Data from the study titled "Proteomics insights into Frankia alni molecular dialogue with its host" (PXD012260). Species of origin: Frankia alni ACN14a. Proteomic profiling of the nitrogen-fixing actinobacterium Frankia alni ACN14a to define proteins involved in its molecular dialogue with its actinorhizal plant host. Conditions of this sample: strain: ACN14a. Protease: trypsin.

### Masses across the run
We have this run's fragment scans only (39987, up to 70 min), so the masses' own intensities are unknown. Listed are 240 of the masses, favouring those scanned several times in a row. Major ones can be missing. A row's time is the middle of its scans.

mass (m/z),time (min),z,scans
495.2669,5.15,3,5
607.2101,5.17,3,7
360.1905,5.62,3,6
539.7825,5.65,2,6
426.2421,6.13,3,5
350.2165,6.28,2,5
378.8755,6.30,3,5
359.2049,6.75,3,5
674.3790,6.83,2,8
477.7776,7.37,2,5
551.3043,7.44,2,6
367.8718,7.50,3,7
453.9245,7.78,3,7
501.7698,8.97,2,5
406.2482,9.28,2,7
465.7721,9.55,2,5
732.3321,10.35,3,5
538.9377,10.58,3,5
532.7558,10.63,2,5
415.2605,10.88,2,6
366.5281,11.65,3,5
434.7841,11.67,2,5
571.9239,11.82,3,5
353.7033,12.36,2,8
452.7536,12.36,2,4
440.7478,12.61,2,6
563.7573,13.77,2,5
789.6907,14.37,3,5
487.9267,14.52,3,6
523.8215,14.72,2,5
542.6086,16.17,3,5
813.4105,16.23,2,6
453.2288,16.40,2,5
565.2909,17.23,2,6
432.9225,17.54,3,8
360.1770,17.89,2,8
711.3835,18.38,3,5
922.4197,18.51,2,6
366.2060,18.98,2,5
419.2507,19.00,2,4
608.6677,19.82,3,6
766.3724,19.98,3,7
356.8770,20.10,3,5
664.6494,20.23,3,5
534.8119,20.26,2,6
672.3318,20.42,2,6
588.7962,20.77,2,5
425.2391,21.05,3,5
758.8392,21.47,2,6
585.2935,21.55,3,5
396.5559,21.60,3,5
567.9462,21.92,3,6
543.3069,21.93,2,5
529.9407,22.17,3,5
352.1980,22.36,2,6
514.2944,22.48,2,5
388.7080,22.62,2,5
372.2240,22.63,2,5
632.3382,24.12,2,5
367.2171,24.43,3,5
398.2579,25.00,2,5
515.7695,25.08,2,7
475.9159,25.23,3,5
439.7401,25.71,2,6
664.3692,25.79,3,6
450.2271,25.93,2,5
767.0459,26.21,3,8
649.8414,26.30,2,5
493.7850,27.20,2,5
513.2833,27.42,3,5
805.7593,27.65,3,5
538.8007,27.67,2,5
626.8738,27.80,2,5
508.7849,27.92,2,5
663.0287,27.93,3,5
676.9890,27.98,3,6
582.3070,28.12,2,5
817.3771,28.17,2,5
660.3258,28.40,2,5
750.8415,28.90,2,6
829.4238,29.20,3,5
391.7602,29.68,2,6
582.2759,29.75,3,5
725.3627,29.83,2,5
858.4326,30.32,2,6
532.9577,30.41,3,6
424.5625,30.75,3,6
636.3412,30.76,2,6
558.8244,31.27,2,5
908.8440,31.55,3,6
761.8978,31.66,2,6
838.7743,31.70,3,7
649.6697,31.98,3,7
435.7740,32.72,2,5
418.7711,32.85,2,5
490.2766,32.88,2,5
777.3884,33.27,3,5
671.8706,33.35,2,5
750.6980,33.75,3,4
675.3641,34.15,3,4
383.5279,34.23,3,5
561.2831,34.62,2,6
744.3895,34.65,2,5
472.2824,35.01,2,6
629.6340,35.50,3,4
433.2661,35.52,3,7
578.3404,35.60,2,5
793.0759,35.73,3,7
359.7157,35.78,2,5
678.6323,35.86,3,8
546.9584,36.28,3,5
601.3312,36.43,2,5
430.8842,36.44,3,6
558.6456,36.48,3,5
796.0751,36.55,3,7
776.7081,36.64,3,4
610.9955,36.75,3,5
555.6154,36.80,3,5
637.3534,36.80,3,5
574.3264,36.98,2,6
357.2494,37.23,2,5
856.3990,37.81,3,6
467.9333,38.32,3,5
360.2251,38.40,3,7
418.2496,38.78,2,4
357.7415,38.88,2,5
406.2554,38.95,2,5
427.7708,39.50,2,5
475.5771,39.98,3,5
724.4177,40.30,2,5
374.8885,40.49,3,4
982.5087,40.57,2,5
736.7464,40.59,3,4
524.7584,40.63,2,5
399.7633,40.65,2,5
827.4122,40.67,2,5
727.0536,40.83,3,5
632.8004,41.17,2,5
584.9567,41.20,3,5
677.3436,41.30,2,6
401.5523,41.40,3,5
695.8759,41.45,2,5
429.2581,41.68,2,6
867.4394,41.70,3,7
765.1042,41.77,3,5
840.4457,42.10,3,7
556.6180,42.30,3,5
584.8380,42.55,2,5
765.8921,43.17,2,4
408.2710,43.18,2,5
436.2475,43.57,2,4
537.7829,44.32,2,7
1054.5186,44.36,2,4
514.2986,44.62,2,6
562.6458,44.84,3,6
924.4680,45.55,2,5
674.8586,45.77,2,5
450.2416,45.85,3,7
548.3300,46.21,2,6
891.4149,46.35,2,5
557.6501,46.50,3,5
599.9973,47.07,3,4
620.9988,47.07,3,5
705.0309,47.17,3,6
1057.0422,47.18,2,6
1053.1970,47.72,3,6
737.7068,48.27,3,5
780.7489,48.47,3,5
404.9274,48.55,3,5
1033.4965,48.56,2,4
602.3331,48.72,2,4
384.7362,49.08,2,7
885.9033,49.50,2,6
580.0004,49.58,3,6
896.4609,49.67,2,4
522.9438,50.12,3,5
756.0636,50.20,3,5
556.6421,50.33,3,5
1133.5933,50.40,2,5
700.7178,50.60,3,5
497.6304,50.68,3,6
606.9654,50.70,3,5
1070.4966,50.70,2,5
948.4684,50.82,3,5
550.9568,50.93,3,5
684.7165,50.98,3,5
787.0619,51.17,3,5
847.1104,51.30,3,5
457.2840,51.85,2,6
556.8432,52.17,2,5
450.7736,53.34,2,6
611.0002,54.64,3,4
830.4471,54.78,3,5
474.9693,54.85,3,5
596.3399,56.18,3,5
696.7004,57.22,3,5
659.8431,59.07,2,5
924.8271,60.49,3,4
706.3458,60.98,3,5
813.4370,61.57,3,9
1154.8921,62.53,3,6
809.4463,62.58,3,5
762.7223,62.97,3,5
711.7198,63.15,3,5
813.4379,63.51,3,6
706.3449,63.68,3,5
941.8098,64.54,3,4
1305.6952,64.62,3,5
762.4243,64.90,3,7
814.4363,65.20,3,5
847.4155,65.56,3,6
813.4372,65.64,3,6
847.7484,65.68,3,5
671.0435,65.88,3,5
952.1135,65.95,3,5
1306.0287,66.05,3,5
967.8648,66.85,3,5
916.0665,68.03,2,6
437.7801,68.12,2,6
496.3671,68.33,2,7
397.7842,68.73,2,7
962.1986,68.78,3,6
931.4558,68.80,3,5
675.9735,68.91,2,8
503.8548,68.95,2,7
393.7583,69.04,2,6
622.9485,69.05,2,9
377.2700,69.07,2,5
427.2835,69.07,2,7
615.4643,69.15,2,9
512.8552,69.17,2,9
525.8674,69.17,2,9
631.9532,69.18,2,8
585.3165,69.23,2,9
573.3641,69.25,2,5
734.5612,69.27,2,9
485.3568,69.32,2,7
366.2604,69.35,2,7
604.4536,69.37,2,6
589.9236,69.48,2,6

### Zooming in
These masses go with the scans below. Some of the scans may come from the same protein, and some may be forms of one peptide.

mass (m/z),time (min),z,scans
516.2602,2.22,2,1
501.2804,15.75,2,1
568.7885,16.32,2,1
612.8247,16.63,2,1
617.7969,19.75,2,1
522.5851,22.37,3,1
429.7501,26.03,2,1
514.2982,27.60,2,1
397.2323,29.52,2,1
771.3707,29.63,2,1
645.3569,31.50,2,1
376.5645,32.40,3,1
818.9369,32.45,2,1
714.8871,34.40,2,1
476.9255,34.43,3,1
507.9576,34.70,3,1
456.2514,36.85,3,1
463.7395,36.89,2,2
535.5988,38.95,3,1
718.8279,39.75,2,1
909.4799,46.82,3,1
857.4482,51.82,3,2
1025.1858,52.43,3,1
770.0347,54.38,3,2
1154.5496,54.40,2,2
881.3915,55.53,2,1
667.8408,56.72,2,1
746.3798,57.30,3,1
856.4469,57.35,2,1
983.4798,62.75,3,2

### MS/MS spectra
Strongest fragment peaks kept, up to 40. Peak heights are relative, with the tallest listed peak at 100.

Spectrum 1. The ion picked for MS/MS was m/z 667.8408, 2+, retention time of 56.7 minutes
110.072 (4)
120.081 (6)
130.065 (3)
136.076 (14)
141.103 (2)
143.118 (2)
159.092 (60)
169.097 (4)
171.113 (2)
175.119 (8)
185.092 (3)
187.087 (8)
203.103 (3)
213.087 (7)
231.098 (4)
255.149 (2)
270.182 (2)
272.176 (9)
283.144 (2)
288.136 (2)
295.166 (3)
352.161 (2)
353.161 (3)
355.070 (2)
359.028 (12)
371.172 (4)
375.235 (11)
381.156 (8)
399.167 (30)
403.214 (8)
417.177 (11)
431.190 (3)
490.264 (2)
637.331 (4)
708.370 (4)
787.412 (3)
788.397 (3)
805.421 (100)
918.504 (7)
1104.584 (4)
Call: ETWIPAFDLSR
Posterior probability: 99%
Protein: Restriction endonuclease type IV Mrr domain-containing protein (FRAAL3325, Q0RKI9)
Identified fragments: [(120.081, "F immonium"), (141.103, "internal-PA-CO"), (159.092, "W immonium"), (169.097, "internal-PA"), (175.119, "y1"), (203.103, "a2"), (213.087, "b2-H2O"), (231.098, "b2"), (288.136, "internal-TW"), (375.235, "y3"), (399.167, "b3-H2O"), (403.214, "y7++"), (417.177, "b3"), (431.190, "internal-PAFD"), (490.264, "y4"), (637.331, "y5"), (708.370, "y6"), (787.412, "y7-H2O"), (788.397, "y7-NH3"), (805.421, "y7"), (918.504, "y8"), (1104.584, "y9")]

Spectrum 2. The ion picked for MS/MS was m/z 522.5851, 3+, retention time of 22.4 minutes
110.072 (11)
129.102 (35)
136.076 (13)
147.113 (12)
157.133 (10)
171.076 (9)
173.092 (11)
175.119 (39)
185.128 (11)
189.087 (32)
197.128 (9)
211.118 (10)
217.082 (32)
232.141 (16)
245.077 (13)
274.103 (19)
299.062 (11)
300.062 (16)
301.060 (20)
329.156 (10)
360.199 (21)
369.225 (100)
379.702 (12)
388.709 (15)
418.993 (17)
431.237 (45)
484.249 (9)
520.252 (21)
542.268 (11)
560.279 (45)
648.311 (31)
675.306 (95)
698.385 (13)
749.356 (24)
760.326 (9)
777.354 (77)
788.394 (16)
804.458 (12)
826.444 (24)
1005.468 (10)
Call: ARYEQELDEAQGR with an M+1 precursor
Posterior probability: 99%
Protein: Restriction endonuclease type IV Mrr domain-containing protein (FRAAL3325, Q0RKI9)
Identified fragments: [(136.076, "Y immonium"), (175.119, "y1"), (211.118, "b2-NH3"), (217.082, "internal-DE-CO"), (232.141, "y2"), (245.077, "internal-DE"), (329.156, "y6-H2O++"), (360.199, "y3"), (431.237, "y4"), (520.252, "b4"), (542.268, "y5-H2O"), (560.279, "y5"), (648.311, "b5"), (675.306, "y6"), (749.356, "a6"), (760.326, "b6-NH3"), (777.354, "b6"), (788.394, "y7"), (1005.468, "b8")]

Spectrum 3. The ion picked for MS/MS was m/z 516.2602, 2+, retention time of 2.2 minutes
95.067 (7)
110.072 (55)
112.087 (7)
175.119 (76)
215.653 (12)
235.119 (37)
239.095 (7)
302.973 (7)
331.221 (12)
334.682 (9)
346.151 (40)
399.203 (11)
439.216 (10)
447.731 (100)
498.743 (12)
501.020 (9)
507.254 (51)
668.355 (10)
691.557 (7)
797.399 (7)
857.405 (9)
Call: HPEHAERR
Posterior probability: 99%
Protein: DUF5926 domain-containing protein (FRAAL6720, Q0RB45)
Identified fragments: [(110.072, "H immonium"), (112.087, "R-NH3 immonium"), (175.119, "y1"), (235.119, "b2"), (331.221, "y2"), (334.682, "y5++"), (346.151, "b3-H2O"), (399.203, "y6++"), (439.216, "y7-NH3++"), (447.731, "y7++"), (507.254, "precursor-H2O++"), (668.355, "y5"), (797.399, "y6"), (857.405, "b7")]

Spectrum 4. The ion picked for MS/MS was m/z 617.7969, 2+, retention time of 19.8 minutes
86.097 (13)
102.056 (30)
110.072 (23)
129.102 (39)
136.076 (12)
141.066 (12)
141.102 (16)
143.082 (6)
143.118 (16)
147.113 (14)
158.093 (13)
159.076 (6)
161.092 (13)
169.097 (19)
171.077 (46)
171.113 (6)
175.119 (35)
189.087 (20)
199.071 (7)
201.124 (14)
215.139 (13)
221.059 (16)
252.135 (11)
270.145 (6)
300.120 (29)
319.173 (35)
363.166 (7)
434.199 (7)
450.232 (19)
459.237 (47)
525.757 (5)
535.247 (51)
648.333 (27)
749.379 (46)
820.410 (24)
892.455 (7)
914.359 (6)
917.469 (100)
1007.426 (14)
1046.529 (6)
Call: TSEPATITDGRS
Posterior probability: 99%
Protein: HAMP domain-containing protein (FRAAL1878, Q0RPK3)
Identified fragments: [(86.097, "L/I immonium"), (102.056, "E immonium"), (141.102, "internal-PA-CO"), (161.092, "a2"), (169.097, "internal-PA"), (171.077, "b2-H2O"), (189.087, "b2"), (215.139, "internal-TI"), (252.135, "internal-PAT-H2O"), (270.145, "internal-PAT"), (300.120, "b3-H2O"), (319.173, "y3"), (434.199, "y4"), (450.232, "y9-H2O++"), (459.237, "y9++"), (535.247, "y5"), (648.333, "y6"), (749.379, "y7"), (820.410, "y8"), (917.469, "y9")]

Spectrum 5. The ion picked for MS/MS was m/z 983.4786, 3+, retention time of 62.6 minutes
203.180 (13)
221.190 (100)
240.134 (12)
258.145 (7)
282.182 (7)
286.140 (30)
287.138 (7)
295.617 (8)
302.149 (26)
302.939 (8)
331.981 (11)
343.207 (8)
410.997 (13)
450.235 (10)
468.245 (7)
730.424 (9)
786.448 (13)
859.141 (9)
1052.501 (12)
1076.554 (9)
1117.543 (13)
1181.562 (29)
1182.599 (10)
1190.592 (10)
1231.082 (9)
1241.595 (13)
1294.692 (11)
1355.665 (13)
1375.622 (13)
Call: not identified

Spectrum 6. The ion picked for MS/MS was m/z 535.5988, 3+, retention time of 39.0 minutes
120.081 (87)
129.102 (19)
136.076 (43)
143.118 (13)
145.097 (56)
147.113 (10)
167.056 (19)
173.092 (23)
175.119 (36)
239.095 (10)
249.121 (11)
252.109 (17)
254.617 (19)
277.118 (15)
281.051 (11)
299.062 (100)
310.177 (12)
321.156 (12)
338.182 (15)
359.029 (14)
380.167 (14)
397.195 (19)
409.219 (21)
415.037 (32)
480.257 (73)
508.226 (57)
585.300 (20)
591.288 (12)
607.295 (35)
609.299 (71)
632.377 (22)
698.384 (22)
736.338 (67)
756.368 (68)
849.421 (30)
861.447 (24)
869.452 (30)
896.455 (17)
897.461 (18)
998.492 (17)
Call: HNQQVELFEAAYR
Posterior probability: 99%
Protein: Restriction endonuclease type IV Mrr domain-containing protein (FRAAL3325, Q0RKI9)
Identified fragments: [(120.081, "F immonium"), (136.076, "Y immonium"), (175.119, "y1"), (252.109, "b2"), (254.617, "b4++"), (277.118, "internal-FE"), (321.156, "y2-NH3"), (338.182, "y2"), (380.167, "b3"), (409.219, "y3"), (480.257, "y4"), (508.226, "b4"), (591.288, "y5-H2O"), (607.295, "b5"), (609.299, "y5"), (736.338, "b6"), (756.368, "y6"), (849.421, "b7"), (869.452, "y7"), (998.492, "y8")]

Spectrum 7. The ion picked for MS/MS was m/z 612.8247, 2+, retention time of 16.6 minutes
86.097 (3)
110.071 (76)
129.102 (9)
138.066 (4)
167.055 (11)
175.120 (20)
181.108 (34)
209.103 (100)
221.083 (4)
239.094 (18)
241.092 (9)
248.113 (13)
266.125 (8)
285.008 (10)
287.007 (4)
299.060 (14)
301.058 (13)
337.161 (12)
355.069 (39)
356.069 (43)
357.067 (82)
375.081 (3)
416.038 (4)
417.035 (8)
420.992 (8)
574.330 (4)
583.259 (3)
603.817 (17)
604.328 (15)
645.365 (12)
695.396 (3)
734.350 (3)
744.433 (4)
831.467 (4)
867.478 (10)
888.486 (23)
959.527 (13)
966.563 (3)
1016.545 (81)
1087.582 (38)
Call: HAGAGSVAGAVTAR
Posterior probability: 99%
Protein: Precorrin-6X reductase (cobK, Q0RNA6)
Identified fragments: [(110.071, "H immonium"), (175.120, "y1"), (181.108, "a2"), (209.103, "b2"), (248.113, "b3-H2O"), (266.125, "b3"), (337.161, "b4"), (574.330, "y6"), (603.817, "precursor-H2O++"), (645.365, "y7"), (744.433, "y8"), (831.467, "y9"), (888.486, "y10"), (959.527, "y11"), (1016.545, "y12"), (1087.582, "y13")]

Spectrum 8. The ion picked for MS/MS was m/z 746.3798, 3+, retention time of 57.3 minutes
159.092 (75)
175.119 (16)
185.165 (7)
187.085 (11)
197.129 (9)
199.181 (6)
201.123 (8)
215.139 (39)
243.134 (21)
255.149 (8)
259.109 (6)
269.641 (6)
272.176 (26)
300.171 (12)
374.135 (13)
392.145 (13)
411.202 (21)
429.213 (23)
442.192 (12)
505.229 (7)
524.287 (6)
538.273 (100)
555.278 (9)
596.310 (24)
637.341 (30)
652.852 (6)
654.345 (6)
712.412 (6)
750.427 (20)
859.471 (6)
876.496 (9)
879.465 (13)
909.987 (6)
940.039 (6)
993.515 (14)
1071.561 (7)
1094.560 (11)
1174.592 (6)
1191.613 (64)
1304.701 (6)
Call: EIWIEFDLPTNEIVPHER
Posterior probability: 99%
Protein: Restriction endonuclease type IV Mrr domain-containing protein (FRAAL3325, Q0RKI9)
Identified fragments: [(159.092, "W immonium"), (175.119, "y1"), (197.129, "internal-VP"), (215.139, "a2"), (243.134, "b2"), (269.641, "y4++"), (272.176, "internal-IW-CO"), (300.171, "internal-IW"), (374.135, "internal-EFD-H2O"), (392.145, "internal-EFD"), (411.202, "b3-H2O"), (429.213, "b3"), (442.192, "internal-PTNE"), (505.229, "internal-IEFD"), (524.287, "b4-H2O"), (538.273, "y4"), (555.278, "internal-PTNEI"), (596.310, "y10++"), (637.341, "y5"), (652.852, "y11++"), (654.345, "internal-PTNEIV"), (750.427, "y6"), (879.465, "y7"), (993.515, "y8"), (1094.560, "y9"), (1174.592, "y10-NH3"), (1191.613, "y10"), (1304.701, "y11")]

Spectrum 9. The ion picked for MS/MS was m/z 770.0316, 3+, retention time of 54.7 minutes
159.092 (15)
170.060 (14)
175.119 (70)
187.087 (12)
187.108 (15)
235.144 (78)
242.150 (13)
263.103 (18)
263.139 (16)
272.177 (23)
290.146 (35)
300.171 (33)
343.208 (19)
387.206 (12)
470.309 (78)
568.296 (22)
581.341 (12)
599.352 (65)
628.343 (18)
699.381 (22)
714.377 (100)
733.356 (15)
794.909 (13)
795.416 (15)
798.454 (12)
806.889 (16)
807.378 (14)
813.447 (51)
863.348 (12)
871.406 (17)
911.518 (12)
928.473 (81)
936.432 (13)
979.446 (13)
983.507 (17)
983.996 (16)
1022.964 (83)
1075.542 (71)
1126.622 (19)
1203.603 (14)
Call: LWSATYDGPNGAFDVDEPVVR
Posterior probability: 98%
Protein: Methyltransferase (FRAAL5015, Q0RFT6)
Identified fragments: [(159.092, "W immonium"), (175.119, "y1"), (263.103, "internal-FD"), (272.177, "a2"), (300.171, "b2"), (387.206, "b3"), (470.309, "y4"), (581.341, "y5-H2O"), (599.352, "y5"), (714.377, "y6"), (813.447, "y7"), (928.473, "y8"), (1075.542, "y9"), (1203.603, "y11")]

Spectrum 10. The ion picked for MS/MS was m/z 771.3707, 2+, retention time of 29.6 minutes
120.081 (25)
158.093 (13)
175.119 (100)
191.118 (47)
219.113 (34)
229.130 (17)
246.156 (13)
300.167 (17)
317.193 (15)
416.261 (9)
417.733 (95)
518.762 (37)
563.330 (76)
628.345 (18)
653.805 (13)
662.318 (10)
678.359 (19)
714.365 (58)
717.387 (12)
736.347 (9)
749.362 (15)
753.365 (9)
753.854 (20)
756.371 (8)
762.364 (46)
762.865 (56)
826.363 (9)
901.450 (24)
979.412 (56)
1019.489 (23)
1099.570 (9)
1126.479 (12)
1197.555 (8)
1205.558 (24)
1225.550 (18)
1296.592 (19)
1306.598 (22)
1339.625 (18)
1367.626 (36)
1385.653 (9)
Call: AFTGESDRDFVAAR
Posterior probability: 99%
Protein: Methyltransferase (FRAAL5015, Q0RFT6)
Identified fragments: [(120.081, "F immonium"), (158.093, "y1-NH3"), (175.119, "y1"), (191.118, "a2"), (219.113, "b2"), (229.130, "y2-NH3"), (246.156, "y2"), (300.167, "y3-NH3"), (317.193, "y3"), (416.261, "y4"), (417.733, "y7++"), (518.762, "y9++"), (563.330, "y5"), (653.805, "y12-NH3++"), (662.318, "y12++"), (678.359, "y6"), (762.364, "precursor-H2O++"), (762.865, "precursor-NH3++"), (979.412, "b9"), (1019.489, "y9-NH3"), (1126.479, "b10"), (1197.555, "a11"), (1205.558, "y11-NH3"), (1225.550, "b11"), (1296.592, "b12"), (1306.598, "y12-NH3"), (1339.625, "a13"), (1367.626, "b13")]

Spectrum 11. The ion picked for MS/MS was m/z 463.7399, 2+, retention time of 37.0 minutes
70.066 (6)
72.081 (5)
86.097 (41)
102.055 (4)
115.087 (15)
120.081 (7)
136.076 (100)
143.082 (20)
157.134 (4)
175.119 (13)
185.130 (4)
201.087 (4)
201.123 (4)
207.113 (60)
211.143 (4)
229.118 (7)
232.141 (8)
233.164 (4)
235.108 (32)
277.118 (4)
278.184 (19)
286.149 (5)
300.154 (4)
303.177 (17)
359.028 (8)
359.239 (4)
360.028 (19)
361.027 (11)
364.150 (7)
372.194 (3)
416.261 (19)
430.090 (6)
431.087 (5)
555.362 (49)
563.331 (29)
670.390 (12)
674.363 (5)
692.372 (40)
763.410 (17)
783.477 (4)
Call: YAEFLAGR
Posterior probability: 99%
Protein: Methyltransferase (FRAAL5015, Q0RFT6)
Identified fragments: [(86.097, "L/I immonium"), (102.055, "E immonium"), (120.081, "F immonium"), (136.076, "Y immonium"), (157.134, "internal-LA-CO"), (175.119, "y1"), (185.130, "internal-LA"), (201.087, "internal-AE"), (207.113, "a2"), (232.141, "y2"), (235.108, "b2"), (277.118, "internal-EF"), (286.149, "y3-NH3"), (303.177, "y3"), (364.150, "b3"), (416.261, "y4"), (563.331, "y5"), (674.363, "y6-H2O"), (692.372, "y6"), (763.410, "y7")]
Probably co-isolated: AALDPVLAR, charge 2, m/z 463.28; its peaks: b2 143.082, y3 359.239, y5 555.362, y6 670.390, y7 783.477

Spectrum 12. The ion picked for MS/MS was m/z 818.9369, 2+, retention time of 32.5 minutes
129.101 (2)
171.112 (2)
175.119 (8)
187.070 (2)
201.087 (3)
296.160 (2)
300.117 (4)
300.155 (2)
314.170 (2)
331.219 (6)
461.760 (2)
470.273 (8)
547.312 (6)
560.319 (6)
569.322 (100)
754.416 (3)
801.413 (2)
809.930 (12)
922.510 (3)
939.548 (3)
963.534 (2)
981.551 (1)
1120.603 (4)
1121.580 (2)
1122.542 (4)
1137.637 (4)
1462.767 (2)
Call: EALADPTPLTAPERR
Posterior probability: 99%
Protein: DUF5926 domain-containing protein (FRAAL6720, Q0RB45)
Identified fragments: [(175.119, "y1"), (187.070, "internal-AD"), (201.087, "b2"), (296.160, "b3-H2O"), (300.155, "internal-LAD"), (314.170, "b3"), (331.219, "y2"), (461.760, "y8-NH3++"), (470.273, "y8++"), (560.319, "y10-H2O++"), (569.322, "y10++"), (754.416, "y14++"), (809.930, "precursor-H2O++"), (922.510, "y8-NH3"), (939.548, "y8"), (1120.603, "y10-NH3"), (1137.637, "y10"), (1462.767, "b14")]

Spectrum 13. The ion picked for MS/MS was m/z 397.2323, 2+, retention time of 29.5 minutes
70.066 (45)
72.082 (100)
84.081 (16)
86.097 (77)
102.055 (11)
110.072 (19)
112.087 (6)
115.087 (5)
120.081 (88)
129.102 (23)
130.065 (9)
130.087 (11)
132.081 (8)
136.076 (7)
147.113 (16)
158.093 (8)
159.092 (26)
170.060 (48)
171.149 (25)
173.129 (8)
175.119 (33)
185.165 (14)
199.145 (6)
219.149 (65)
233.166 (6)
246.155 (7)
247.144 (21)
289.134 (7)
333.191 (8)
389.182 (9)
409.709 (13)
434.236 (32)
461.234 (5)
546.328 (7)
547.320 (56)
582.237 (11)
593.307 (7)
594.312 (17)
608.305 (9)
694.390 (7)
Call: VFLTTGR
Posterior probability: 99%
Protein: Precorrin-6X reductase (cobK, Q0RNA6)
Identified fragments: [(72.082, "V immonium"), (86.097, "L/I immonium"), (112.087, "R-NH3 immonium"), (120.081, "F immonium"), (158.093, "y1-NH3"), (175.119, "y1"), (219.149, "a2"), (247.144, "b2"), (333.191, "y3"), (434.236, "y4"), (547.320, "y5"), (694.390, "y6")]

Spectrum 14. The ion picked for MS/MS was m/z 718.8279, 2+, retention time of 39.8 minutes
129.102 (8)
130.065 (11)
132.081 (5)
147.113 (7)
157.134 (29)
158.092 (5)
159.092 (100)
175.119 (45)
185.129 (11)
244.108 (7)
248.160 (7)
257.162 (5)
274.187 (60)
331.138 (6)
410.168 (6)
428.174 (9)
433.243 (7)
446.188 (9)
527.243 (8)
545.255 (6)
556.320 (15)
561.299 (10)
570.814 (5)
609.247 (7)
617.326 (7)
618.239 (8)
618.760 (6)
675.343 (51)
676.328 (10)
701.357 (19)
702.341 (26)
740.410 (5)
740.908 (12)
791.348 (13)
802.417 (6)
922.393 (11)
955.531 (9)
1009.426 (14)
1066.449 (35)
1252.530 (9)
Call: ALWGSMDDQNATK
Posterior probability: 99%
Protein: Restriction endonuclease type IV Mrr domain-containing protein (FRAAL3325, Q0RKI9)
Identified fragments: [(129.102, "y1-H2O"), (147.113, "y1"), (157.134, "a2"), (159.092, "W immonium"), (185.129, "b2"), (244.108, "internal-WG"), (248.160, "y2"), (331.138, "internal-WGS"), (433.243, "y4"), (561.299, "y5"), (676.328, "y6"), (791.348, "y7"), (922.393, "y8"), (1009.426, "y9"), (1066.449, "y10"), (1252.530, "y11")]

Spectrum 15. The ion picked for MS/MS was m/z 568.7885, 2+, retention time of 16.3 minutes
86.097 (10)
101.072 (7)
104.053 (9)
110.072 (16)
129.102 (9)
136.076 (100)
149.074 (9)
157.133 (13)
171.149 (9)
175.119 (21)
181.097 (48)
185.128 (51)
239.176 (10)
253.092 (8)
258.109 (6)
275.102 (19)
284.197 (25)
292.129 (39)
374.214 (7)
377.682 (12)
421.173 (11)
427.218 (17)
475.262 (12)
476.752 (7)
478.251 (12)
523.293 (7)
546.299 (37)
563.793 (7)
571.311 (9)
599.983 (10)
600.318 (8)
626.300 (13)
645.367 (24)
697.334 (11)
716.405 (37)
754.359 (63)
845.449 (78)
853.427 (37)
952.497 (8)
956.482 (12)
Call: YQEAVATAQR
Posterior probability: 99%
Protein: Restriction endonuclease type IV Mrr domain-containing protein (FRAAL3325, Q0RKI9)
Identified fragments: [(101.072, "Q immonium"), (136.076, "Y immonium"), (175.119, "y1"), (258.109, "internal-QE"), (275.102, "b2-NH3"), (292.129, "b2"), (374.214, "y3"), (421.173, "b3"), (475.262, "y4"), (478.251, "y9-H2O++"), (546.299, "y5"), (645.367, "y6"), (716.405, "y7"), (845.449, "y8"), (956.482, "y9-NH3")]
Probably co-isolated: LAVVGAGQHER, charge 2, m/z 568.81; its peaks: b2 185.128, b3 284.197, y5 626.300, y6 697.334, y7 754.359, y8 853.427, y9 952.497

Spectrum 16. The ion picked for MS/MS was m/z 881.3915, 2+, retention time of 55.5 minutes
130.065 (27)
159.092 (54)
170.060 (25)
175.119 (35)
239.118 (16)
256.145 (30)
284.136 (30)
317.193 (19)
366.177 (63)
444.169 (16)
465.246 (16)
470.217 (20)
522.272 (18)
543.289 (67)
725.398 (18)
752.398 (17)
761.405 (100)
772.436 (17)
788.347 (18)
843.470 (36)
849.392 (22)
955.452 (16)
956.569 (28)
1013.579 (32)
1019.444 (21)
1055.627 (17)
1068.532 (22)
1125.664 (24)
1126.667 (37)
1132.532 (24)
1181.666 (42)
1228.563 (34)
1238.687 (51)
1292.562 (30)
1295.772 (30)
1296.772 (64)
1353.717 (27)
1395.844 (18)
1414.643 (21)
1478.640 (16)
Call: WPWC[Carbamidomethyl]LDDM[Oxidation]VPEAAR
Posterior probability: 99%
Protein: Methyltransferase (FRAAL5015, Q0RFT6)
Identified fragments: [(159.092, "W immonium"), (175.119, "y1"), (256.145, "a2"), (284.136, "b2"), (317.193, "y3"), (444.169, "internal-PWC[Carbamidomethyl]"), (470.217, "b3"), (543.289, "y5"), (725.398, "y7-CH4SO"), (788.347, "y13++"), (849.392, "precursor-CH4SO++"), (955.452, "y9-CH4SO"), (1019.444, "y9"), (1068.532, "y10-CH4SO"), (1132.532, "y10"), (1228.563, "y11-CH4SO"), (1292.562, "y11"), (1414.643, "y12-CH4SO"), (1478.640, "y12")]
Probably co-isolated: AGLPADGPAGLAEAAALAAR, charge 2, m/z 881.98; its peaks: y8 772.436, y9 843.470, y11 1013.579, y13 1181.666, y14 1238.687, y15 1353.717

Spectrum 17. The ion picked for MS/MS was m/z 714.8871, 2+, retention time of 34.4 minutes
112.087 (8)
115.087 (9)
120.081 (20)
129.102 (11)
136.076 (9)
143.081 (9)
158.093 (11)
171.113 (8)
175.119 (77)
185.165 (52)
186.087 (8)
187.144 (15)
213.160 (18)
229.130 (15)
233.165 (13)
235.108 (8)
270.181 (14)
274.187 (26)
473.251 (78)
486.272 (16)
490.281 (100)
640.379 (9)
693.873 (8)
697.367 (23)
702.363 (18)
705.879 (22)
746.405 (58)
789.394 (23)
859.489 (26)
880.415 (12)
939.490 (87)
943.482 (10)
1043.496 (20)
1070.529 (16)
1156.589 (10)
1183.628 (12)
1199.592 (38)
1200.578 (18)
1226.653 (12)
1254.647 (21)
Call: VIGVDRSPDMLAR
Posterior probability: 99%
Protein: Methyltransferase (FRAAL5015, Q0RFT6)
Identified fragments: [(112.087, "R-NH3 immonium"), (158.093, "y1-NH3"), (171.113, "internal-IG"), (175.119, "y1"), (185.165, "a2"), (213.160, "b2"), (229.130, "y2-NH3"), (270.181, "b3"), (473.251, "y8++"), (490.281, "y4"), (640.379, "b6"), (702.363, "y6"), (705.879, "precursor-H2O++"), (789.394, "y7"), (939.490, "b9"), (1043.496, "y9-NH3"), (1070.529, "b10"), (1199.592, "y11-NH3"), (1226.653, "a12"), (1254.647, "b12")]

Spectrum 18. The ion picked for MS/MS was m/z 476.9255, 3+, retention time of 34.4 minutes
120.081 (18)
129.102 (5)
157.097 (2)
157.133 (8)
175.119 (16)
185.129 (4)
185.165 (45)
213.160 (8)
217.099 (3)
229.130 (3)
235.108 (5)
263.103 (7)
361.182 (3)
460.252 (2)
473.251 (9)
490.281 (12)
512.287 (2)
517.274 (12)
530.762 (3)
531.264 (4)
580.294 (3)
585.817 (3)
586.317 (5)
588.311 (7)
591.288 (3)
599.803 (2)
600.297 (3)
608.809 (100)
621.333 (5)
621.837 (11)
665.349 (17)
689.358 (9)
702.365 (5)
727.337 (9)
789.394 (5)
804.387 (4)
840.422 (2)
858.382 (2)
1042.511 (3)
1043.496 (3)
The same neutral mass as scan 17, in a different charge state and at about the same time. The peaks in common include that scan's b2, y1, y4, y6, y7 and y8++.
Call: VIGVDRSPDMLAR
Posterior probability: 99%
Protein: Methyltransferase (FRAAL5015, Q0RFT6)
Identified fragments: [(129.102, "internal-GV-CO"), (157.097, "internal-GV"), (157.133, "internal-LA-CO"), (175.119, "y1"), (185.129, "internal-LA"), (185.165, "a2"), (213.160, "b2"), (229.130, "y2-NH3"), (473.251, "y8++"), (490.281, "y4"), (530.762, "y9++"), (531.264, "y9++ 13C"), (580.294, "y10++"), (599.803, "y11-H2O++"), (600.297, "y11-NH3++"), (608.809, "y11++"), (665.349, "y12++"), (702.365, "y6"), (789.394, "y7"), (1042.511, "y9-H2O"), (1043.496, "y9-NH3")]

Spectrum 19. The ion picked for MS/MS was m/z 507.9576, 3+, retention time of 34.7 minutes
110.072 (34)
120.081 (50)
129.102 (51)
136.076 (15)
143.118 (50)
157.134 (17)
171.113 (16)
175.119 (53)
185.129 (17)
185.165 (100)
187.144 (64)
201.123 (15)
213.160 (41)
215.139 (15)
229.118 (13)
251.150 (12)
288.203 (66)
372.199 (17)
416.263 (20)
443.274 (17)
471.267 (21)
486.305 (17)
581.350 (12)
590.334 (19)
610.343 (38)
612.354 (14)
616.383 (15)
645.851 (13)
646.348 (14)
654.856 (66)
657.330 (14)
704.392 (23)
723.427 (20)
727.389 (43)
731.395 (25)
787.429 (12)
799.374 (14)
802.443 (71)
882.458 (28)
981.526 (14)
Call: LVEQRPDGLAGLPR with an M+1 precursor
Posterior probability: 80%
Other candidates: anything else (20%)
Protein: DUF5926 domain-containing protein (FRAAL6720, Q0RB45), if the peptide is right
Identified fragments: [(175.119, "y1"), (185.165, "a2"), (213.160, "b2"), (590.334, "y11++"), (645.851, "y12-H2O++"), (646.348, "y12-NH3++"), (654.856, "y12++"), (704.392, "y13++")]

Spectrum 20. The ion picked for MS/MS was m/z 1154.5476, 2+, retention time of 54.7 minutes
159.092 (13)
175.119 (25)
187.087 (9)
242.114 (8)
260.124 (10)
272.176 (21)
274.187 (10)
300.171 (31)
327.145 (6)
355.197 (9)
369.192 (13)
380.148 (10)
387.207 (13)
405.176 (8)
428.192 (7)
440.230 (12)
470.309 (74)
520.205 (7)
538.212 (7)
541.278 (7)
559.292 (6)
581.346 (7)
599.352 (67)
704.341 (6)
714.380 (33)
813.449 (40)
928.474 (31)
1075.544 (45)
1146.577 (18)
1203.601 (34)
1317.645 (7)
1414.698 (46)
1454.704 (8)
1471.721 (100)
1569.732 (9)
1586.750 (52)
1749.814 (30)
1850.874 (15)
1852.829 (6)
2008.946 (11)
Same neutral mass as scan 9, in a different charge state and at about the same time. Recurring here: that scan's y1, y4, y5, y6, y7, y8, y9 and y11.
Call: LWSATYDGPNGAFDVDEPVVR
Posterior probability: 99%
Protein: Methyltransferase (FRAAL5015, Q0RFT6)
Identified fragments: [(159.092, "W immonium"), (175.119, "y1"), (242.114, "internal-SAT-H2O"), (260.124, "internal-SAT"), (272.176, "a2"), (274.187, "y2"), (300.171, "b2"), (369.192, "b3-H2O"), (380.148, "internal-TYD"), (387.207, "b3"), (440.230, "b4-H2O"), (470.309, "y4"), (541.278, "b5-H2O"), (559.292, "b5"), (581.346, "y5-H2O"), (599.352, "y5"), (704.341, "b6-H2O"), (714.380, "y6"), (813.449, "y7"), (928.474, "y8"), (1075.544, "y9"), (1146.577, "y10"), (1203.601, "y11"), (1317.645, "y12"), (1414.698, "y13"), (1454.704, "y14-NH3"), (1471.721, "y14"), (1569.732, "y15-NH3"), (1586.750, "y15"), (1749.814, "y16"), (1850.874, "y17")]

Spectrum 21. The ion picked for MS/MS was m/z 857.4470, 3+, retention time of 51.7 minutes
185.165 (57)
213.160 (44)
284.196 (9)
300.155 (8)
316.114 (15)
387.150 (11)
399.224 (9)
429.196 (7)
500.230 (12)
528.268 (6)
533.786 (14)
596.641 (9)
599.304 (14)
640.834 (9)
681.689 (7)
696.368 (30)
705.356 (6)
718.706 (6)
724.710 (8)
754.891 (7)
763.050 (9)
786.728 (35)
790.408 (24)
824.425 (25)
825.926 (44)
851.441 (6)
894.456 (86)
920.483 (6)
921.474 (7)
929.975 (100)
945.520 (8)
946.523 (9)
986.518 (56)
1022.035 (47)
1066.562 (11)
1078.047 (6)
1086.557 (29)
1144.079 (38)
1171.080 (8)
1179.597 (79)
Call: VLADEALAHAAVEVDRVDTVTGYR
Posterior probability: 99%
Protein: Methyltransferase (FRAAL5015, Q0RFT6)
Identified fragments: [(185.165, "a2"), (213.160, "b2"), (284.196, "b3"), (300.155, "internal-LAD"), (316.114, "internal-ADE"), (387.150, "internal-ADEA"), (399.224, "b4"), (429.196, "internal-LADE"), (528.268, "b5"), (533.786, "y9++"), (599.304, "b6"), (640.834, "y11++"), (696.368, "y6"), (705.356, "y12++"), (754.891, "y13++"), (763.050, "y21+++"), (786.728, "y22+++"), (790.408, "y14++"), (824.425, "y23+++"), (825.926, "y15++"), (851.441, "precursor-H2O+++"), (894.456, "y16++"), (920.483, "b9"), (929.975, "y17++"), (986.518, "y18++"), (1022.035, "y19++"), (1066.562, "y9"), (1078.047, "y20-NH3++"), (1086.557, "y20++"), (1144.079, "y21++"), (1171.080, "y22-NH3++"), (1179.597, "y22++")]

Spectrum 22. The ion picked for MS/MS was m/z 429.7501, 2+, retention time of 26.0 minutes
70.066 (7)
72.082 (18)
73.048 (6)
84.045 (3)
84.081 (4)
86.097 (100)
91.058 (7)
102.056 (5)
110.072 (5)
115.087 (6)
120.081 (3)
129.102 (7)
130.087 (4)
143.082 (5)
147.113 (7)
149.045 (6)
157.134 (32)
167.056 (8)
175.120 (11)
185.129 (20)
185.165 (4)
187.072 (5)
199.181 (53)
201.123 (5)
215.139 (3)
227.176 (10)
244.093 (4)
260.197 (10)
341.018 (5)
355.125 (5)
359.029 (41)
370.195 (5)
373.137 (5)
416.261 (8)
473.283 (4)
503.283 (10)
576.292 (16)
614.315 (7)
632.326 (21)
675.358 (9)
Call: LIEGGELK
Posterior probability: 98%
Protein: Restriction endonuclease type IV Mrr domain-containing protein (FRAAL3325, Q0RKI9)
Identified fragments: [(84.045, "E-H2O immonium"), (84.081, "K-NH3 immonium"), (86.097, "L/I immonium"), (102.056, "E immonium"), (129.102, "y1-H2O"), (130.087, "y1-NH3"), (147.113, "y1"), (187.072, "internal-EG"), (199.181, "a2"), (227.176, "b2"), (244.093, "internal-EGG"), (260.197, "y2"), (373.137, "internal-EGGE"), (503.283, "y5"), (614.315, "y6-H2O"), (632.326, "y6")]

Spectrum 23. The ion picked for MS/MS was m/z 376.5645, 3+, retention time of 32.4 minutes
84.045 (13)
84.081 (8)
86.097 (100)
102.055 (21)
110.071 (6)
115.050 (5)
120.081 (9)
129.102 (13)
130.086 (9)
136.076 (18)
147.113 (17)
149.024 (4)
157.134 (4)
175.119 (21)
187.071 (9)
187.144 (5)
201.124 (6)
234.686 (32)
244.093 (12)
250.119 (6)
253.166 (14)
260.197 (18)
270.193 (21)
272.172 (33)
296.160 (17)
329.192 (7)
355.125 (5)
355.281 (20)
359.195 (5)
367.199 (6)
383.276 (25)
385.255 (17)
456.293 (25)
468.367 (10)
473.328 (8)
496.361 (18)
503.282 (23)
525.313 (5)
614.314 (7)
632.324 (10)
Against scan 22, the neutral mass is about 269.19 Da heavier. The peaks in common include that scan's y1, y2, y5 and y6. Moved by the same mass: scan 22's b2 to 496.361 (b4 here).
Call: IRLIEGGELK
Posterior probability: 99%
Protein: Restriction endonuclease type IV Mrr domain-containing protein (FRAAL3325, Q0RKI9)
Identified fragments: [(84.045, "E-H2O immonium"), (84.081, "K-NH3 immonium"), (86.097, "L/I immonium"), (102.055, "E immonium"), (115.050, "internal-GG"), (129.102, "y1-H2O"), (130.086, "y1-NH3"), (147.113, "y1"), (187.071, "internal-EG"), (244.093, "internal-EGG"), (253.166, "b2-NH3"), (260.197, "y2"), (270.193, "b2"), (355.281, "a3"), (383.276, "b3"), (468.367, "a4"), (496.361, "b4"), (503.282, "y5"), (614.314, "y6-H2O"), (632.324, "y6")]

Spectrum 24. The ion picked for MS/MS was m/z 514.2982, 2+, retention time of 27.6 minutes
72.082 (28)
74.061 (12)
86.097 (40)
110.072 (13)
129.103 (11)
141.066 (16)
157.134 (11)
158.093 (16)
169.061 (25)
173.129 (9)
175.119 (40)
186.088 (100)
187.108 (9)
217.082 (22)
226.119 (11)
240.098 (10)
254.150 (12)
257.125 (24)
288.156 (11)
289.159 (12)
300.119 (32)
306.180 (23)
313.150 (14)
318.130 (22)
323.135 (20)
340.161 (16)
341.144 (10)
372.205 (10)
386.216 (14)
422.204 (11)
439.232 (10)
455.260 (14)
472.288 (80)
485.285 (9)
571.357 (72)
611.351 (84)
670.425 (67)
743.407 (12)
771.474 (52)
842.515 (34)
Call: ANATVVPTVR
Posterior probability: 99%
Protein: DUF5926 domain-containing protein (FRAAL6720, Q0RB45)
Identified fragments: [(72.082, "V immonium"), (74.061, "T immonium"), (158.093, "a2"), (169.061, "b2-NH3"), (175.119, "y1"), (186.088, "b2"), (240.098, "b3-NH3"), (257.125, "b3"), (340.161, "b4-H2O"), (341.144, "b4-NH3"), (439.232, "b5-H2O"), (455.260, "y4-NH3"), (472.288, "y4"), (571.357, "y5"), (670.425, "y6"), (771.474, "y7"), (842.515, "y8")]

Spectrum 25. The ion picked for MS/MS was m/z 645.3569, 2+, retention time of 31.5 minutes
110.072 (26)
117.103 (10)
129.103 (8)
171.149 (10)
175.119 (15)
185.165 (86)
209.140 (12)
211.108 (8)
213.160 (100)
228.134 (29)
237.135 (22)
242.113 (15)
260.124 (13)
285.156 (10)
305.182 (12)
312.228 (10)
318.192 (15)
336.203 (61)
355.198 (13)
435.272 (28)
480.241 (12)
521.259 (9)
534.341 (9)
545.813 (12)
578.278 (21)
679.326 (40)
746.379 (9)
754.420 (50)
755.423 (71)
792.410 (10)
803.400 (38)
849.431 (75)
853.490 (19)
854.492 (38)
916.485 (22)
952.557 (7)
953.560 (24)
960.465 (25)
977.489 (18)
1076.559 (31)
Call: IVVQGITGSEGTK with an M+1 precursor
Posterior probability: 90%
Protein: Succinate--CoA ligase [ADP-forming] subunit alpha (sucD, Q0RRJ9)
Identified fragments: [(129.103, "y1-H2O"), (185.165, "a2"), (213.160, "b2"), (228.134, "internal-VQ"), (285.156, "internal-VQG"), (305.182, "y3"), (312.228, "b3"), (480.241, "y10-H2O++"), (521.259, "y5"), (578.278, "y6"), (679.326, "y7"), (792.410, "y8"), (849.431, "y9"), (960.465, "y10-NH3"), (977.489, "y10"), (1076.559, "y11")]
Probably co-isolated: VVHVVPALSPGGR, charge 2, m/z 644.38; its peaks: y1 175.119, b3 336.203, b4 435.272, b5 534.341, y8 754.420, y9 853.490, y10 952.557

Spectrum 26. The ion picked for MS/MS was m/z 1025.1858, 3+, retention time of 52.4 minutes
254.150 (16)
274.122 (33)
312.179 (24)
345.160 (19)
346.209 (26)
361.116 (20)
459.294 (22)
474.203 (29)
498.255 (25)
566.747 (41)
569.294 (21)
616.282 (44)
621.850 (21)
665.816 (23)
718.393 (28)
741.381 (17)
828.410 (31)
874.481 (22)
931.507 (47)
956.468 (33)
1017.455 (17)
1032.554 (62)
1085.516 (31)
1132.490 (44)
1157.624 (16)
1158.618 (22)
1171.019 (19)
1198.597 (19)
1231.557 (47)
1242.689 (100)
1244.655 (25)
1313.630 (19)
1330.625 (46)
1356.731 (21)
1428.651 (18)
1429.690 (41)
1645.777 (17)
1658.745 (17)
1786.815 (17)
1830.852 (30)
Call: TTQGSRDDGVDVVVTDANPITGGVC[Carbamidomethyl]VIQAK with an M+1 precursor
Posterior probability: 90%
Protein: Restriction endonuclease type IV Mrr domain-containing protein (FRAAL3325, Q0RKI9)
Identified fragments: [(346.209, "y3"), (459.294, "y4"), (566.747, "b11++"), (616.282, "b12++"), (621.850, "y12++"), (665.816, "b13++"), (718.393, "y6"), (874.481, "y8"), (931.507, "y9"), (1017.455, "b10"), (1032.554, "y10"), (1132.490, "b11"), (1231.557, "b12"), (1242.689, "y12"), (1330.625, "b13"), (1356.731, "y13"), (1429.690, "b14"), (1645.777, "b16"), (1830.852, "b18")]

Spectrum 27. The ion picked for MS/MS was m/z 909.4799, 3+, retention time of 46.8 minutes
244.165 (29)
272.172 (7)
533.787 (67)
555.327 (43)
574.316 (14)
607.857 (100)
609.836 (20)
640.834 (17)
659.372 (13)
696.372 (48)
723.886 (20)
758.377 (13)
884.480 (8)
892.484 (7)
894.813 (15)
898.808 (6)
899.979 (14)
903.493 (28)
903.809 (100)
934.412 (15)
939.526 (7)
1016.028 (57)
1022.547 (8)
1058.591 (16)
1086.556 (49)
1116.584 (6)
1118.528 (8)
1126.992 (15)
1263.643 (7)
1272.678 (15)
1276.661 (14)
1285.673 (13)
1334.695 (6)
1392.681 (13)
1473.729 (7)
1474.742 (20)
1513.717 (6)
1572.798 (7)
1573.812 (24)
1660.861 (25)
Compared with scan 21, this peptide measures about 156.10 Da heavier. Recurring here: scan 21's y6, y9++, y11++ and y20++. Shifted by that mass: scan 21's b4 to 555.327 (b5 here).
Call: RVLADEALAHAAVEVDRVDTVTGYR
Posterior probability: 90%
Protein: Methyltransferase (FRAAL5015, Q0RFT6)
Identified fragments: [(533.787, "y9++"), (555.327, "b5"), (574.316, "b11++"), (609.836, "b12++"), (640.834, "y11++"), (659.372, "b13++"), (696.372, "y6"), (723.886, "b14++"), (899.979, "b17-H2O++"), (903.809, "precursor-NH3+++"), (939.526, "b9"), (1016.028, "b19++"), (1058.591, "b10-H2O"), (1086.556, "y20++"), (1263.643, "y11-NH3"), (1276.661, "b24++"), (1285.673, "y24++"), (1392.681, "y12-NH3"), (1660.861, "b16")]

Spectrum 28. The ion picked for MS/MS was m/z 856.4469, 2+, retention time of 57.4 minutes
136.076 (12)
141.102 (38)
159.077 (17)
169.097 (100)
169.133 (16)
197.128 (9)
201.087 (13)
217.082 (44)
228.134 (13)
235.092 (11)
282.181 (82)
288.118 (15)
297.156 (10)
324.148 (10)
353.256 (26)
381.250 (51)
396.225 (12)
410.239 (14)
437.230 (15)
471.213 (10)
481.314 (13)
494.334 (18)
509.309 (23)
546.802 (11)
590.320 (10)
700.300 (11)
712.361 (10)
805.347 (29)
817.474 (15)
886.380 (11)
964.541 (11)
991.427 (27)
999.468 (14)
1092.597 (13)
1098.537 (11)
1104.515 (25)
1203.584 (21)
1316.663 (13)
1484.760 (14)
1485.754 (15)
Call: AGVPALVIWHFQSAES
Posterior probability: 90%
Protein: Methyltransferase (FRAAL5015, Q0RFT6)
Identified fragments: [(217.082, "y2-H2O"), (228.134, "b3"), (235.092, "y2"), (282.181, "internal-PAL"), (288.118, "y3-H2O"), (381.250, "internal-VPAL"), (396.225, "b5"), (437.230, "internal-IWH"), (471.213, "internal-WHF"), (481.314, "a6"), (494.334, "internal-PALVI"), (509.309, "b6"), (805.347, "y7"), (991.427, "y8"), (1104.515, "y9"), (1203.584, "y10"), (1316.663, "y11"), (1484.760, "y13"), (1485.754, "y13 13C")]

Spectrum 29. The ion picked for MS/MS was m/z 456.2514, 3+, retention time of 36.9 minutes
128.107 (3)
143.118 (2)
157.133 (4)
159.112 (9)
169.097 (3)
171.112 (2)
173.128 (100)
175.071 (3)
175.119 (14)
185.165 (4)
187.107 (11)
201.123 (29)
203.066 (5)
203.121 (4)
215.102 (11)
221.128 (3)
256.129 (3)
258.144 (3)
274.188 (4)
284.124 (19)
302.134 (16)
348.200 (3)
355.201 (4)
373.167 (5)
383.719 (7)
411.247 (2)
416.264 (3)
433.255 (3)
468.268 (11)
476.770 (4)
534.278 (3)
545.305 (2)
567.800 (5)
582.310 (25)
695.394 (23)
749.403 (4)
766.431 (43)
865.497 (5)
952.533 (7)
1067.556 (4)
Call: SLVDSVALNGHVR
Posterior probability: 99%
Protein: Restriction endonuclease type IV Mrr domain-containing protein (FRAAL3325, Q0RKI9)
Identified fragments: [(143.118, "internal-VA-CO"), (159.112, "internal-SV-CO"), (169.097, "internal-SV-H2O"), (171.112, "internal-VA"), (173.128, "a2"), (175.071, "internal-DS-CO"), (175.119, "y1"), (187.107, "internal-SV"), (201.123, "b2"), (203.066, "internal-DS"), (215.102, "internal-VD"), (258.144, "internal-SVA"), (274.188, "y2"), (284.124, "internal-VDS-H2O"), (302.134, "internal-VDS"), (348.200, "y6++"), (383.719, "y7++"), (411.247, "y3"), (433.255, "y8++"), (468.268, "y4"), (476.770, "y9++"), (534.278, "y10++"), (582.310, "y5"), (695.394, "y6"), (749.403, "y7-NH3"), (766.431, "y7"), (865.497, "y8"), (952.533, "y9"), (1067.556, "y10")]

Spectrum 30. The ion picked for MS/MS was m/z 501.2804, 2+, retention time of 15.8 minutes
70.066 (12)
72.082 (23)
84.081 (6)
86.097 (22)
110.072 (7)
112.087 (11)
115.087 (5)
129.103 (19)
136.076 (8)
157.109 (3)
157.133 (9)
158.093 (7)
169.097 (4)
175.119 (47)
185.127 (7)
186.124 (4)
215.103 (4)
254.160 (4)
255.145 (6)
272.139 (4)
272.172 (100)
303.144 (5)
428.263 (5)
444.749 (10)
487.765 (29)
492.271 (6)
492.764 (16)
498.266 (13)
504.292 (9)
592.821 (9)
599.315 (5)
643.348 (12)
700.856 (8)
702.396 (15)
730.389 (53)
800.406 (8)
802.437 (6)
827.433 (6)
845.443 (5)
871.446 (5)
Call: LAYRPEPR
Posterior probability: 99%
Protein: Restriction endonuclease type IV Mrr domain-containing protein (FRAAL3325, Q0RKI9)
Identified fragments: [(70.066, "P immonium"), (86.097, "L/I immonium"), (112.087, "R-NH3 immonium"), (136.076, "Y immonium"), (157.109, "y1-H2O"), (157.133, "a2"), (158.093, "y1-NH3"), (175.119, "y1"), (185.127, "b2"), (254.160, "y2-H2O"), (255.145, "y2-NH3"), (272.172, "y2"), (492.271, "precursor-H2O++"), (492.764, "precursor-NH3++"), (498.266, "y4"), (504.292, "b4"), (702.396, "a6"), (730.389, "b6"), (800.406, "y6-NH3"), (827.433, "b7"), (871.446, "y7-NH3")]

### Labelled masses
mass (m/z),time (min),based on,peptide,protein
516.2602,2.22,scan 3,HPEHAERR,DUF5926 domain-containing protein (Q0RB45)
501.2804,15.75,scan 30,LAYRPEPR,Restriction endonuclease type IV Mrr domain-containing protein (Q0RKI9)
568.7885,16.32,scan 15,YQEAVATAQR,Restriction endonuclease type IV Mrr domain-containing protein (Q0RKI9)
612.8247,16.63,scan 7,HAGAGSVAGAVTAR,cobK
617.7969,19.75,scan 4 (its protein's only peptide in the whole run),TSEPATITDGRS,HAMP domain-containing protein (Q0RPK3) (rests on one peptide)
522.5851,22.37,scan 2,ARYEQELDEAQGR with an M+1 precursor,Restriction endonuclease type IV Mrr domain-containing protein (Q0RKI9)
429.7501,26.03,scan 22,LIEGGELK,Restriction endonuclease type IV Mrr domain-containing protein (Q0RKI9)
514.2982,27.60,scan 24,ANATVVPTVR,DUF5926 domain-containing protein (Q0RB45)
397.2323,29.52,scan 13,VFLTTGR,cobK
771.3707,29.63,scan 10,AFTGESDRDFVAAR,Methyltransferase (Q0RFT6)
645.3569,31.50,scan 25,IVVQGITGSEGTK with an M+1 precursor,sucD
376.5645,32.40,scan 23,IRLIEGGELK,Restriction endonuclease type IV Mrr domain-containing protein (Q0RKI9)
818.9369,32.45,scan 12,EALADPTPLTAPERR,DUF5926 domain-containing protein (Q0RB45)
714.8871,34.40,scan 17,VIGVDRSPDMLAR,Methyltransferase (Q0RFT6)
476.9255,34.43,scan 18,VIGVDRSPDMLAR,Methyltransferase (Q0RFT6)
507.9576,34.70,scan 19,LVEQRPDGLAGLPR with an M+1 precursor (uncertain),"DUF5926 domain-containing protein (Q0RB45), if the peptide is right"
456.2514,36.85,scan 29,SLVDSVALNGHVR,Restriction endonuclease type IV Mrr domain-containing protein (Q0RKI9)
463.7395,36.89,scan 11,YAEFLAGR,Methyltransferase (Q0RFT6)
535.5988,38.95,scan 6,HNQQVELFEAAYR,Restriction endonuclease type IV Mrr domain-containing protein (Q0RKI9)
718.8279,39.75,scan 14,ALWGSMDDQNATK,Restriction endonuclease type IV Mrr domain-containing protein (Q0RKI9)
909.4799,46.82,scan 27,RVLADEALAHAAVEVDRVDTVTGYR,Methyltransferase (Q0RFT6)
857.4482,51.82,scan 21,VLADEALAHAAVEVDRVDTVTGYR,Methyltransferase (Q0RFT6)
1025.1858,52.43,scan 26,TTQGSRDDGVDVVVTDANPITGGVC[Carbamidomethyl]VIQAK with an M+1 precursor,Restriction endonuclease type IV Mrr domain-containing protein (Q0RKI9)
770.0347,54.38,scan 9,LWSATYDGPNGAFDVDEPVVR,Methyltransferase (Q0RFT6)
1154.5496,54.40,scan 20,LWSATYDGPNGAFDVDEPVVR,Methyltransferase (Q0RFT6)
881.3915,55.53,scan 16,WPWC[Carbamidomethyl]LDDM[Oxidation]VPEAAR,Methyltransferase (Q0RFT6)
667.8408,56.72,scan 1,ETWIPAFDLSR,Restriction endonuclease type IV Mrr domain-containing protein (Q0RKI9)
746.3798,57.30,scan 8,EIWIEFDLPTNEIVPHER,Restriction endonuclease type IV Mrr domain-containing protein (Q0RKI9)
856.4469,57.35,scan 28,AGVPALVIWHFQSAES,Methyltransferase (Q0RFT6)
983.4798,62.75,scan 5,unknown,-

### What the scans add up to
- Scans 1, 2, 6, 8, 14, 15, 22, 23, 26, 29 and 30: 11 peptides of Restriction endonuclease type IV Mrr domain-containing protein (FRAAL3325, Q0RKI9). These scans cover residues 39-49, 79-101, 131-143, 173-198, 245-257, 368-397, 410-422 and 446-455 of its 482 residues.
- Scans 3, 12 and 24: 3 peptides of DUF5926 domain-containing protein (FRAAL6720, Q0RB45). These scans cover residues 22-29, 148-157 and 278-292 of its 305 residues. Scan 19 may belong here too.
- Scans 7 and 13: 2 peptides of Precorrin-6X reductase (cobK, Q0RNA6). These scans cover residues 140-146 and 259-272 of its 277 residues.
- Scans 9, 10, 11, 16, 17, 18, 20, 21, 27 and 28: 8 peptides of Methyltransferase (FRAAL5015, Q0RFT6). These scans cover residues 3-16, 22-67, 88-95, 99-111, 249-262 and 266-281 of its 281 residues.